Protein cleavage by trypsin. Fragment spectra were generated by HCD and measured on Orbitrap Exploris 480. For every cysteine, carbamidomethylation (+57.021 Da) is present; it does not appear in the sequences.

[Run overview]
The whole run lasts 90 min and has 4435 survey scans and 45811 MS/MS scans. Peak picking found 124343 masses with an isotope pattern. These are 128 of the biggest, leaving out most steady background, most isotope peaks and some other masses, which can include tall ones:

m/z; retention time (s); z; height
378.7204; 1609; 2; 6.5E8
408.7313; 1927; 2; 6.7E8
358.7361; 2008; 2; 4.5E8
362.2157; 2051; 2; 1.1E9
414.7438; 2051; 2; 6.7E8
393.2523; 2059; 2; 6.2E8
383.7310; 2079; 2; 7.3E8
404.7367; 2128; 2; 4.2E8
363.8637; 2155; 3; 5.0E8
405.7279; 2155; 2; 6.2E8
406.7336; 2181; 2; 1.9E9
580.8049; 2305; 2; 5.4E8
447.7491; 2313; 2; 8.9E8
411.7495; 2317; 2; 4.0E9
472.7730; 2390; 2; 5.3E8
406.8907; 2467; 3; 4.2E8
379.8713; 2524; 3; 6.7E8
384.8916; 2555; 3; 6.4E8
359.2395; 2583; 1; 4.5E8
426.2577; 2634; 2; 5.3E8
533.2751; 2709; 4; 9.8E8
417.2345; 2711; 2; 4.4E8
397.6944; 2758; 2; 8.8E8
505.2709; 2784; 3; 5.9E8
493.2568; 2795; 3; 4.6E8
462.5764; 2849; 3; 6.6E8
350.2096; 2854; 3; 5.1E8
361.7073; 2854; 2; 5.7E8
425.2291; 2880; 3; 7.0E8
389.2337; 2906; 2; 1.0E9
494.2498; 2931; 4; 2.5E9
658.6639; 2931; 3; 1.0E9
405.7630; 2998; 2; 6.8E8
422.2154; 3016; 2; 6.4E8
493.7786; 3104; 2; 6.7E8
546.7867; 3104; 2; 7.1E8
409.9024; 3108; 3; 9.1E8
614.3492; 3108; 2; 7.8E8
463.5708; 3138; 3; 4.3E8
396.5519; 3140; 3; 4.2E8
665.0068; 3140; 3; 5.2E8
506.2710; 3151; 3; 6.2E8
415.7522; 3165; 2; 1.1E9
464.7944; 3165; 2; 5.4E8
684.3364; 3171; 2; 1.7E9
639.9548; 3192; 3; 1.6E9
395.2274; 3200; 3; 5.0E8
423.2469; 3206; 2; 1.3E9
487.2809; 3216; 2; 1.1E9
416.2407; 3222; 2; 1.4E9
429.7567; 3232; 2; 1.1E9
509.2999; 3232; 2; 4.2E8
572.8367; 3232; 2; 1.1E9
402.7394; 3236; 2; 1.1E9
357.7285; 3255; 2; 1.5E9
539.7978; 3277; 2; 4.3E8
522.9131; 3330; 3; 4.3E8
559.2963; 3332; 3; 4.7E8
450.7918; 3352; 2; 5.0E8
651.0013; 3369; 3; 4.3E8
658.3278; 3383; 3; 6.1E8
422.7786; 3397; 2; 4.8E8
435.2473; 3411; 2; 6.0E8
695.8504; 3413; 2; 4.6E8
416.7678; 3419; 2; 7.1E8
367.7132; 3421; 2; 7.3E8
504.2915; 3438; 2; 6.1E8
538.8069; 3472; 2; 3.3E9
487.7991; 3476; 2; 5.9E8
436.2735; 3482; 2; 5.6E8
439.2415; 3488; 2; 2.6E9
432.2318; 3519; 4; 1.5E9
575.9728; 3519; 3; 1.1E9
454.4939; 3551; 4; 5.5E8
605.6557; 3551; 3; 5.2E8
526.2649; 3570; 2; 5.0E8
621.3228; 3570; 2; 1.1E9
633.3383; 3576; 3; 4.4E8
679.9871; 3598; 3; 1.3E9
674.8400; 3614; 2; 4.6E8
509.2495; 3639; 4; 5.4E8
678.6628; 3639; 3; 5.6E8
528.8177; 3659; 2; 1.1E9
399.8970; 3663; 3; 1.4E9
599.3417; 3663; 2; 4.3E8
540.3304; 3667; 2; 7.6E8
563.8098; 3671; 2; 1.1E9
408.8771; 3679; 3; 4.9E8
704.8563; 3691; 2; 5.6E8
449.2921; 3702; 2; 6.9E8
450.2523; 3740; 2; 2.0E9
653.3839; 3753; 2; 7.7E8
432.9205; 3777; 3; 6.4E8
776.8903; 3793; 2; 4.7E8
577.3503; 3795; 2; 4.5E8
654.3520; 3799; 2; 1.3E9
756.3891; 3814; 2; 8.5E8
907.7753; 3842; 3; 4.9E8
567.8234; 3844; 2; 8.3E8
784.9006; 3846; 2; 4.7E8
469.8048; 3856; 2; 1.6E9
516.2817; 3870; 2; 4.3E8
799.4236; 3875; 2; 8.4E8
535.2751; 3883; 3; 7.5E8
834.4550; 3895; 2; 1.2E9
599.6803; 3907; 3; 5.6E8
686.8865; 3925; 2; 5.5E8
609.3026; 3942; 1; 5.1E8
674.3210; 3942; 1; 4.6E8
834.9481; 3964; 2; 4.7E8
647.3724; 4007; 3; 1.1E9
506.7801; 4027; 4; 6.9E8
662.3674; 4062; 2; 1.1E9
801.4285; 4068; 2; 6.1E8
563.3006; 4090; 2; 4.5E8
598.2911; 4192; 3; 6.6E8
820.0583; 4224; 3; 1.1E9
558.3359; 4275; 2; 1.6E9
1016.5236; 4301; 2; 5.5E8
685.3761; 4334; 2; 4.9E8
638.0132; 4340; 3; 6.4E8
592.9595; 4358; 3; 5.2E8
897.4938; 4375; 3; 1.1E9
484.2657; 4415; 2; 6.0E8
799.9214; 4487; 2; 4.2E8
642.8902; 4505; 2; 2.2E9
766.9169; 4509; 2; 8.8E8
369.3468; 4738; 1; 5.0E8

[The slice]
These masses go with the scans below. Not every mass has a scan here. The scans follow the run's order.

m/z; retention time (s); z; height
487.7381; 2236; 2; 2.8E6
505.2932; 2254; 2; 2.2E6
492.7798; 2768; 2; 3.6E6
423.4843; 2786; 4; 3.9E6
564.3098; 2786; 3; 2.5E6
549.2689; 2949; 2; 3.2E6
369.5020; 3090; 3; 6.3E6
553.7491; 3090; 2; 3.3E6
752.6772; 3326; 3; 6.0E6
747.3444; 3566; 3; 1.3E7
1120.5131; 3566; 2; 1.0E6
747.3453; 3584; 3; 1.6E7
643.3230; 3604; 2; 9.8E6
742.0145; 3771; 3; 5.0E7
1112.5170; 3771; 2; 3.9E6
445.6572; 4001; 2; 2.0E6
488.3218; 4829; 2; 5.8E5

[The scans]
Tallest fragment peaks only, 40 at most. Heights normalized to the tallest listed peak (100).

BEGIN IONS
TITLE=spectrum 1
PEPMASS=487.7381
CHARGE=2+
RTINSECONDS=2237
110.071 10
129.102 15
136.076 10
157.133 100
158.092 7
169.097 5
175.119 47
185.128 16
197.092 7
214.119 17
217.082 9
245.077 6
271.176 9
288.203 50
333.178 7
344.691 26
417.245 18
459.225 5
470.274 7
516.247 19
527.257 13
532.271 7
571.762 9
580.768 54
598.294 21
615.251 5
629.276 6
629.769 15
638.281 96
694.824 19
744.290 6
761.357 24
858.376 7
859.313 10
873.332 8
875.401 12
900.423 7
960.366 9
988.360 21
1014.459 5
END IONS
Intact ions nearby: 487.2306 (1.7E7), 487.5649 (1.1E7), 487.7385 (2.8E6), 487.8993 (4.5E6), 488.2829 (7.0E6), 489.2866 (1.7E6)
Peak labels:
mz,ion
333.178,y3 +GEK
527.257,y5 +GH
598.294,y6 +A
761.357,y7 +Y
875.401,y8 +N
214.119,b2 +VN
129.102,y1-H2O
858.376,y8-NH3
197.092,b2-NH3
110.071,immonium H
136.076,immonium Y
Putative peptide: VNYAGHGEK - very strong

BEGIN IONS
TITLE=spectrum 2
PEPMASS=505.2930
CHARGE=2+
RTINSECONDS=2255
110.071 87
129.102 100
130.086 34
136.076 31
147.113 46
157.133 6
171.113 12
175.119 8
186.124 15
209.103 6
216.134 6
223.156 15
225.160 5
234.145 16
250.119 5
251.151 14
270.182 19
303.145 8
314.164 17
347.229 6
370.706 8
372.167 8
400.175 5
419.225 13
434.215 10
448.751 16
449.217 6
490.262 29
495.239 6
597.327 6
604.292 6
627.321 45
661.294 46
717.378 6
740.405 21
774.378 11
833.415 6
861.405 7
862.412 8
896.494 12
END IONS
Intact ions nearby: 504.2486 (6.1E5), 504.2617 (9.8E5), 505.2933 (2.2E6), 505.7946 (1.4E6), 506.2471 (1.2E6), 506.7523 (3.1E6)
Peak labels:
mz,ion
147.113,y1 +K
419.225,y4 +GSQ
490.262,y5 +A
627.321,y6 +H
314.164,y6 2+
740.405,y7 +I
370.706,y7 2+
896.494,y9 +GV
448.751,y9 2+
171.113,b2 +LG
270.182,b3 +V
129.102,y1-H2O
130.086,y1-NH3
209.103,int HA
223.156,int IH-CO
251.151,int IH
110.071,immonium H
Putative peptide: LGVIHAGSQK - very strong
Apparently also in the isolation window: YERPDLSK/2 at m/z 504.26, with y2 234.145, y3 347.229, b3 449.217, b5 661.294, b6 774.378, b7 861.405

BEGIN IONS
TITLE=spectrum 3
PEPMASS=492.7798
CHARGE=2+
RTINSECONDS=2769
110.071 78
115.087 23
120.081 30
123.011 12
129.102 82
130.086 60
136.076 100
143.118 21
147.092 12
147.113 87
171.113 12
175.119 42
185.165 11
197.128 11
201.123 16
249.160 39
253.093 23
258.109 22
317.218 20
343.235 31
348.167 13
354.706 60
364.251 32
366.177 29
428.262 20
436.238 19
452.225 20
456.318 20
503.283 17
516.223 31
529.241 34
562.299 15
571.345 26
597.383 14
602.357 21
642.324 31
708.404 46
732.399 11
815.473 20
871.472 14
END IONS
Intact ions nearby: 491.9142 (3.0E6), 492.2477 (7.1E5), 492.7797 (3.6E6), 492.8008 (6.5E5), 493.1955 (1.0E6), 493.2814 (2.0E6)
Peak labels:
mz,ion
147.113,y1 +K
343.235,y3 +PV
456.318,y4 +L
571.345,y5 +D
708.404,y6 +H
354.706,y6 2+
871.472,y7 +Y
436.238,y7 2+
529.241,b4
642.324,b5 +L
129.102,y1-H2O
130.086,y1-NH3
249.160,a2
197.128,int PV
253.093,int HD
366.177,int HDL
110.071,immonium H
136.076,immonium Y
Putative peptide: LYHDLPVK - very strong

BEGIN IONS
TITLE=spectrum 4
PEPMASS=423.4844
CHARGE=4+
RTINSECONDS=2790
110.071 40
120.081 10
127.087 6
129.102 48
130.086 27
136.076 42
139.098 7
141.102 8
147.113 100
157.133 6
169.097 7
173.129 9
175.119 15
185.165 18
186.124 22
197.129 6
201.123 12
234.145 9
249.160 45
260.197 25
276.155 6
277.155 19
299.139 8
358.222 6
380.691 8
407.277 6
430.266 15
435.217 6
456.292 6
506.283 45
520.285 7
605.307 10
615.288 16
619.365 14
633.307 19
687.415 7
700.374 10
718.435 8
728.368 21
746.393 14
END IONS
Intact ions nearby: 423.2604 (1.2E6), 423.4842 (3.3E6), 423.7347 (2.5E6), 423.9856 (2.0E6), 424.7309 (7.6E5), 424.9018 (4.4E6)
Peak labels:
mz,ion
506.283,y4
619.365,y5 +I
718.435,y6 +V
633.307,b6-NH3
186.124,a2
110.071,immonium H
Putative peptide: NVGELHSVHVIPRPH - weak

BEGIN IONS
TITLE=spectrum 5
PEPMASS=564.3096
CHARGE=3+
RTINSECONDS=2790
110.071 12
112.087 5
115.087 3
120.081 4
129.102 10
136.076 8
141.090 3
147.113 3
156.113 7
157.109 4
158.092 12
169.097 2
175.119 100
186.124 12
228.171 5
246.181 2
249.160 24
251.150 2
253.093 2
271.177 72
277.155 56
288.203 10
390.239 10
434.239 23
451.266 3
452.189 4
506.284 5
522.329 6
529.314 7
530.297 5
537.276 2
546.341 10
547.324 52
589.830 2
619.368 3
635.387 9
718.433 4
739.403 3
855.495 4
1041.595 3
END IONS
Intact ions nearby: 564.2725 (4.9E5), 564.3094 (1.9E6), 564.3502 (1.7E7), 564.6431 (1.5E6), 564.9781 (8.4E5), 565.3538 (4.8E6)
Peak labels:
mz,ion
506.284,y4
619.368,y5 +I
718.433,y6 +V
855.495,y7 +H
1041.595,y9 +SV
589.830,y10 2+ +H
739.403,y13 2+ +GEL
186.124,a2
110.071,immonium H
112.087,immonium R-NH3
Putative peptide: NVGELHSVHVIPRPH - strong

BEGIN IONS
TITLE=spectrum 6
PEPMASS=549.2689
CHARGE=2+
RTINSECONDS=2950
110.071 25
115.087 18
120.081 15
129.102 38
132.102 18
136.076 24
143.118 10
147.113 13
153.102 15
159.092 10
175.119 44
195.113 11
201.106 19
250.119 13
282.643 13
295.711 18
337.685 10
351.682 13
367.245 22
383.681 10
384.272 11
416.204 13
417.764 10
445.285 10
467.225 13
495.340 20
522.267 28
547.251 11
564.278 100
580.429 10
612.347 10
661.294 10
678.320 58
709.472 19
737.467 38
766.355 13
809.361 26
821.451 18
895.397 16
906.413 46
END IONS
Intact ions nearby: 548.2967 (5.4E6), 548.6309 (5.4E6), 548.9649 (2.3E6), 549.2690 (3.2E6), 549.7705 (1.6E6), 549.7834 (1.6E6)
Peak labels:
mz,ion
132.102,y1 +L
522.267,b5
766.355,b7 +PM[Oxidation]
383.681,b7 2+
895.397,b8 +E
115.087,a2
110.071,immonium H
Putative peptide: AALHEPM[Oxidation]EAL - moderate

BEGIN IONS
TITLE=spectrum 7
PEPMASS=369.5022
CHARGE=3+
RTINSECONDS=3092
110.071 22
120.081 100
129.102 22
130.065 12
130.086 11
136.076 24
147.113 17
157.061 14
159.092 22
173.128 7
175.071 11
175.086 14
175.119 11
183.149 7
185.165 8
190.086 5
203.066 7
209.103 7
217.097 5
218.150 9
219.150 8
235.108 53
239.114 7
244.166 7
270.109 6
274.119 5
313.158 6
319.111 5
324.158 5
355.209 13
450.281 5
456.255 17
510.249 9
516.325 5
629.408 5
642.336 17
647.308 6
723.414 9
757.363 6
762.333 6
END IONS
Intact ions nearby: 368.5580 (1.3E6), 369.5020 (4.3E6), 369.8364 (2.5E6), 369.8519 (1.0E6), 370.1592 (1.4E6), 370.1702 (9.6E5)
Peak labels:
mz,ion
147.113,y1 +K
218.150,y2 +A
355.209,y3 +H
456.255,y4 +T
642.336,y5 +W
757.363,y6 +D
129.102,y1-H2O
130.086,y1-NH3
313.158,y5-NH3 2+
235.108,a2
175.071,int SD-CO
203.066,int SD
209.103,int HA
239.114,int TH
110.071,immonium H
120.081,immonium F
159.092,immonium W
Putative peptide: DFSDWTHAK - very strong

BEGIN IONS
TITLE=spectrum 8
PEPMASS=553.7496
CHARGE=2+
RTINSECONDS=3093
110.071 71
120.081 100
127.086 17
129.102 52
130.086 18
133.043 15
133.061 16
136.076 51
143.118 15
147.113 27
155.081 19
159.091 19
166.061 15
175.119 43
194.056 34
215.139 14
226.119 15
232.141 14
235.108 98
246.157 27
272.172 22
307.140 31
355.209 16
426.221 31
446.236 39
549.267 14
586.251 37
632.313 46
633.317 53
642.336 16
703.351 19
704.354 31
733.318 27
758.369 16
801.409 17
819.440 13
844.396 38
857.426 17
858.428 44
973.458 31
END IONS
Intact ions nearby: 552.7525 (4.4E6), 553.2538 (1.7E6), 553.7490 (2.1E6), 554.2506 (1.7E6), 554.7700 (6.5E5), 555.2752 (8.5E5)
The same neutral mass as scan 7, at another charge and at about the same time. The peaks in common include that scan's y1, y3 and y5.
Peak labels:
mz,ion
147.113,y1 +K
355.209,y3 +HA
642.336,y5 +WT
844.396,y7 +SD
129.102,y1-H2O
130.086,y1-NH3
973.458,y8-H2O
235.108,a2
110.071,immonium H
120.081,immonium F
159.091,immonium W
Putative peptide: DFSDWTHAK - very strong
Apparently also in the isolation window: MDGPAWAEAR/2 at m/z 552.25, with y1 175.119, y2 246.157, y4 446.236, y5 632.313, y6 703.351, y8 857.426

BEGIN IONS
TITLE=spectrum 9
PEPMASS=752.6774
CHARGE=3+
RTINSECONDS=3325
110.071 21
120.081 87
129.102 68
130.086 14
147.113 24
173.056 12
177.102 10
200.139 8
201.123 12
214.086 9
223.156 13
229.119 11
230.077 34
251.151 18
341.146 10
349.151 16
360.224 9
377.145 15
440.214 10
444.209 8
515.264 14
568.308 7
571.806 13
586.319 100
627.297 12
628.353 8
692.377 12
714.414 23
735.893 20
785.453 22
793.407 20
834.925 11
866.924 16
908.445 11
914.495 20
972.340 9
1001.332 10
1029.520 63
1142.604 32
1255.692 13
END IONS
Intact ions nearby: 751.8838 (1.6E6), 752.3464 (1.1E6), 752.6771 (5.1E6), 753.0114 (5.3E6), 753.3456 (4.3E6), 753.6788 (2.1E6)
Peak labels:
mz,ion
147.113,y1 +K
360.224,y3 +NV
586.319,y5 +PE
714.414,y6 +K
785.453,y7 +A
914.495,y8 +E
1029.520,y9 +D
515.264,y9 2+
1142.604,y10 +I
571.806,y10 2+
1255.692,y11 +L
628.353,y11 2+
692.377,y13 2+ +GA
735.893,y14 2+ +S
793.407,y15 2+ +D
866.924,y16 2+ +M[Oxidation]
173.056,b2 +DG
230.077,b3 +G
377.145,b4 +F
1001.332,b10
129.102,y1-H2O
130.086,y1-NH3
568.308,y5-H2O
834.925,y16-CH4SO 2+
349.151,a4
200.139,int AK
201.123,int ID-CO
229.119,int ID
341.146,int PEN
440.214,int PENV
444.209,int DEAK
120.081,immonium F
Putative peptide: DGGFM[Oxidation]M[Oxidation]DSGALIDEAKPENVK - very strong

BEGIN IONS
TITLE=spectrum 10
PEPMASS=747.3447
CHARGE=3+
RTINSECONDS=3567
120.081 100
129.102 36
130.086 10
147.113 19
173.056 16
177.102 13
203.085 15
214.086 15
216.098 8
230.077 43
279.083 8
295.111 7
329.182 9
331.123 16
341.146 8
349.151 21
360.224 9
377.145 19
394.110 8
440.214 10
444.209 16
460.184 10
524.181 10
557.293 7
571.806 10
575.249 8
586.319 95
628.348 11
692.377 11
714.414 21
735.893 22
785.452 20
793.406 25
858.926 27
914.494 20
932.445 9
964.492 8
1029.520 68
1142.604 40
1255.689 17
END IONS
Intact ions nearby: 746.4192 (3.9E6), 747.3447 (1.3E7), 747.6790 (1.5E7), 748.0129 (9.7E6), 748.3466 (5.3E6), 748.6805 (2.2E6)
Against scan 9, the neutral mass is about 16.00 Da lighter. Shared peaks include that scan's y9, y10, y10 2+, y11, y11 2+, y13 2+, y14 2+ and y15 2+. Moved by the same mass, divided by the ion's charge: scan 9's y16 2+ to 858.926.
Peak labels:
mz,ion
147.113,y1 +K
360.224,y3 +NV
586.319,y5 +PE
714.414,y6 +K
785.452,y7 +A
914.494,y8 +E
1029.520,y9 +D
1142.604,y10 +I
571.806,y10 2+
1255.689,y11 +L
628.348,y11 2+
692.377,y13 2+ +GA
735.893,y14 2+ +S
793.406,y15 2+ +D
858.926,y16 2+ +M
932.445,y17 2+ +M[Oxidation]
173.056,b2 +DG
230.077,b3 +G
377.145,b4 +F
524.181,b5 +M[Oxidation]
129.102,y1-H2O
130.086,y1-NH3
460.184,b5-CH4SO
349.151,a4
216.098,int SGA
279.083,int M[Oxidation]M
295.111,int FM[Oxidation]
329.182,int EAK
331.123,int DSGA
341.146,int PEN
394.110,int M[Oxidation]MD
440.214,int PENV
444.209,int DEAK
120.081,immonium F
Putative peptide: DGGFM[Oxidation]MDSGALIDEAKPENVK - very strong

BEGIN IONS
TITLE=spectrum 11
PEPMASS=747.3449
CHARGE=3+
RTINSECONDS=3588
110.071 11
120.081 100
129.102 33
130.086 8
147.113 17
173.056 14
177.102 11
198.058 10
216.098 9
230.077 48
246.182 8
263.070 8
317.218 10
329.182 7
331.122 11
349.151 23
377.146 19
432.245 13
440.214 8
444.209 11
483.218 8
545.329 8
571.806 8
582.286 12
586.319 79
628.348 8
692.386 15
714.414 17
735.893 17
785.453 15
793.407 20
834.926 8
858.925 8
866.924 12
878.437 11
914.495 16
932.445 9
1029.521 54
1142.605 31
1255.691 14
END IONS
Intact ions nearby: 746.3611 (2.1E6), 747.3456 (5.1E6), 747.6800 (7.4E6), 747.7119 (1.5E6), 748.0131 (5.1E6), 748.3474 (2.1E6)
The same precursor as scan 10 and at about the same time. A modification may sit on another residue here, which would move the fragments between the two sites. The peaks in common include that scan's y9, y10, y10 2+, y11, y11 2+, y14 2+, y15 2+ and y17 2+.
Peak labels:
mz,ion
147.113,y1 +K
246.182,y2 +V
586.319,y5 +PEN
714.414,y6 +K
785.453,y7 +A
914.495,y8 +E
1029.521,y9 +D
1142.605,y10 +I
571.806,y10 2+
1255.691,y11 +L
628.348,y11 2+
735.893,y14 2+ +SGA
793.407,y15 2+ +D
866.924,y16 2+ +M[Oxidation]
932.445,y17 2+ +M
173.056,b2 +DG
230.077,b3 +G
377.146,b4 +F
129.102,y1-H2O
130.086,y1-NH3
834.926,y16-CH4SO 2+
349.151,a4
216.098,int SGA
263.070,int M[Oxidation]D
329.182,int EAK
331.122,int DSGA
440.214,int PENV
444.209,int DEAK
120.081,immonium F
Putative peptide: DGGFMM[Oxidation]DSGALIDEAKPENVK - moderate or DGGFM[Oxidation]MDSGALIDEAKPENVK - very weak

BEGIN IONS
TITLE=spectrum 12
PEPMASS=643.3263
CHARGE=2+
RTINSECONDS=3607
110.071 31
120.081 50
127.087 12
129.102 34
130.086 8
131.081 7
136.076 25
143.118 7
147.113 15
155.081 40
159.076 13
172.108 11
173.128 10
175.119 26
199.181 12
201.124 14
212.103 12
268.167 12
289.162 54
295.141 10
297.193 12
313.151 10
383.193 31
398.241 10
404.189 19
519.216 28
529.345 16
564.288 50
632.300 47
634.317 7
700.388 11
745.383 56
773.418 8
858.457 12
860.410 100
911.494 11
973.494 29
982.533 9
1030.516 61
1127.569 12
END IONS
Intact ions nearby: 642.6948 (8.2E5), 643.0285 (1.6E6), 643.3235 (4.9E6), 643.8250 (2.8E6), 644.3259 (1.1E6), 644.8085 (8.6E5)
Peak labels:
mz,ion
175.119,y1 +R
289.162,y2 +N
404.189,y3 +D
519.216,y4 +D
632.300,y5 +L
745.383,y6 +L
860.410,y7 +D
973.494,y8 +L
1030.516,y9 +G
1127.569,y10 +P
564.288,y10 2+
159.076,b2 +TG
313.151,b4 +PG
295.141,b4-H2O
131.081,a2
634.317,precursor-H2O 2+
127.087,int GP-CO
155.081,int GP
212.103,int GPG
268.167,int PGL
383.193,int PGLD
Putative peptide: TGPGLDLLDDNR - very strong

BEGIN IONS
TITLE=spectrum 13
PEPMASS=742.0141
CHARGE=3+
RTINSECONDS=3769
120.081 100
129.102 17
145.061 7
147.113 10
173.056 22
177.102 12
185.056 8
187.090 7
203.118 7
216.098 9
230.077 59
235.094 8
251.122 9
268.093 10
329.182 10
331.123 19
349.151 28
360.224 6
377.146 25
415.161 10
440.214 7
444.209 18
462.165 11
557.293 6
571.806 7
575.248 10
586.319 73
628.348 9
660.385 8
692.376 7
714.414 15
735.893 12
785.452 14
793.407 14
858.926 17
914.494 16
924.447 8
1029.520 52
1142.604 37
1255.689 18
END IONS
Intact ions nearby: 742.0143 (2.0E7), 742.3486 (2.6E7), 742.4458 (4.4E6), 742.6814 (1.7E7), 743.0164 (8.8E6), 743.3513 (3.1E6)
Compared with scan 10, this peptide measures about 15.99 Da lighter. The peaks in common include that scan's y10, y10 2+, y11, y11 2+, y13 2+, y14 2+, y15 2+ and y16 2+. Moved by the same mass, divided by the ion's charge: that scan's y17 2+ to 924.447.
Peak labels:
mz,ion
147.113,y1 +K
360.224,y3 +NV
586.319,y5 +PE
714.414,y6 +K
785.452,y7 +A
914.494,y8 +E
1029.520,y9 +D
1142.604,y10 +I
571.806,y10 2+
1255.689,y11 +L
628.348,y11 2+
692.376,y13 2+ +GA
735.893,y14 2+ +S
793.407,y15 2+ +D
858.926,y16 2+ +M
924.447,y17 2+ +M
173.056,b2 +DG
230.077,b3 +G
377.146,b4 +F
129.102,y1-H2O
145.061,a2
349.151,a4
216.098,int SGA
329.182,int EAK
331.123,int DSGA
440.214,int PENV
444.209,int DEAK
120.081,immonium F
Putative peptide: DGGFMMDSGALIDEAKPENVK - very strong

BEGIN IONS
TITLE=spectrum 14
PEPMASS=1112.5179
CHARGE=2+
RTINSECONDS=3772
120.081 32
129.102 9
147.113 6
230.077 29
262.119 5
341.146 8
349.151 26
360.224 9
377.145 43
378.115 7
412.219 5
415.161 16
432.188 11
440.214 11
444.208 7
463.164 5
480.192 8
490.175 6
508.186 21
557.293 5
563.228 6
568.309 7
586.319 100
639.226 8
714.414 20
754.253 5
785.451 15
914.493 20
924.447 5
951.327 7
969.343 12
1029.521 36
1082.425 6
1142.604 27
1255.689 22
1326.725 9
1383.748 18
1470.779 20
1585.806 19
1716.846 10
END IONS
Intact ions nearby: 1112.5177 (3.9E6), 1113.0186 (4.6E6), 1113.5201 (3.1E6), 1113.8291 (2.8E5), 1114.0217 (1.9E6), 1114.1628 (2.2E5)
The same neutral mass as scan 13, in a different charge state and at about the same time. Recurring here: scan 13's y5, y6, y7, y8, y9, y10, y11 and y17 2+.
Peak labels:
mz,ion
147.113,y1 +K
360.224,y3 +NV
586.319,y5 +PE
714.414,y6 +K
785.451,y7 +A
914.493,y8 +E
1029.521,y9 +D
1142.604,y10 +I
1255.689,y11 +L
1326.725,y12 +A
1383.748,y13 +G
1470.779,y14 +S
1585.806,y15 +D
1716.846,y16 +M
924.447,y17 2+ +M
230.077,b3 +DGG
377.145,b4 +F
508.186,b5 +M
639.226,b6 +M
754.253,b7 +D
969.343,b10 +SGA
1082.425,b11 +L
129.102,y1-H2O
568.309,y5-H2O
490.175,b5-H2O
951.327,b10-H2O
349.151,a4
480.192,a5
262.119,int GGF
341.146,int PEN
378.115,int MMD
440.214,int PENV
444.208,int DEAK
120.081,immonium F
Putative peptide: DGGFMMDSGALIDEAKPENVK - very strong

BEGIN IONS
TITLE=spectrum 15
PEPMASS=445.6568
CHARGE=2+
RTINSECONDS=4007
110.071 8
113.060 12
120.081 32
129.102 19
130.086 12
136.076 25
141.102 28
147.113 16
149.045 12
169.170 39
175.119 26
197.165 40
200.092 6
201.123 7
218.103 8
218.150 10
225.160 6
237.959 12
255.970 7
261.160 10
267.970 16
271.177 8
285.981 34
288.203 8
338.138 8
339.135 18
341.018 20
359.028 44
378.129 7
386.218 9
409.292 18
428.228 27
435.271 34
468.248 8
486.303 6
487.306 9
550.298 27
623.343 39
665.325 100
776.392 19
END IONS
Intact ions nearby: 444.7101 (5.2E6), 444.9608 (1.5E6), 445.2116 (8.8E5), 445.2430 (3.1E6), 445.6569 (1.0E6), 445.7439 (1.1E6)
Peak labels: no assignments
Putative peptide: no reliable match

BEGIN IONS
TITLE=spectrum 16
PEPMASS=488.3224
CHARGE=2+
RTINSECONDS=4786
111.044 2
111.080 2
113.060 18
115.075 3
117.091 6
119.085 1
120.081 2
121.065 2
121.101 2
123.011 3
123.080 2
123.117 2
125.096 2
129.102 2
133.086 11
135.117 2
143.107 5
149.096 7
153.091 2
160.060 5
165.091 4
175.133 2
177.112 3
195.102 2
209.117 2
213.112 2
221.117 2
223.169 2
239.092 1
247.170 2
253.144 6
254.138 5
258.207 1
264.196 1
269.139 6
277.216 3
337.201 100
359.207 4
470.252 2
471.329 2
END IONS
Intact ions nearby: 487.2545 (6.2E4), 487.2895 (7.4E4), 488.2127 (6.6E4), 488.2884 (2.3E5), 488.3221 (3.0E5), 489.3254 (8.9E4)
Peak labels: no assignments
Putative peptide: unassigned

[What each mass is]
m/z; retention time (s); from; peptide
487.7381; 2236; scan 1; VNYAGHGEK
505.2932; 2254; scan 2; LGVIHAGSQK
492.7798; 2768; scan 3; LYHDLPVK
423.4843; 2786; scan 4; NVGELHSVHVIPRPH (uncertain)
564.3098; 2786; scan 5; NVGELHSVHVIPRPH
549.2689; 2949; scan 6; AALHEPM[Oxidation]EAL (uncertain)
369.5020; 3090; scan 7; DFSDWTHAK
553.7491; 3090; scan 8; DFSDWTHAK
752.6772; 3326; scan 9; DGGFM[Oxidation]M[Oxidation]DSGALIDEAKPENVK
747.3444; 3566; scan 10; DGGFM[Oxidation]MDSGALIDEAKPENVK
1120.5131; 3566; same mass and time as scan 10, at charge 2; DGGFM[Oxidation]MDSGALIDEAKPENVK
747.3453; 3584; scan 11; DGGFMM[Oxidation]DSGALIDEAKPENVK (site uncertain)
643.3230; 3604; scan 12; TGPGLDLLDDNR
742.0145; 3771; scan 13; DGGFMMDSGALIDEAKPENVK
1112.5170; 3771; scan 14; DGGFMMDSGALIDEAKPENVK
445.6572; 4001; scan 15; unknown
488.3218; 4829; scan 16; unknown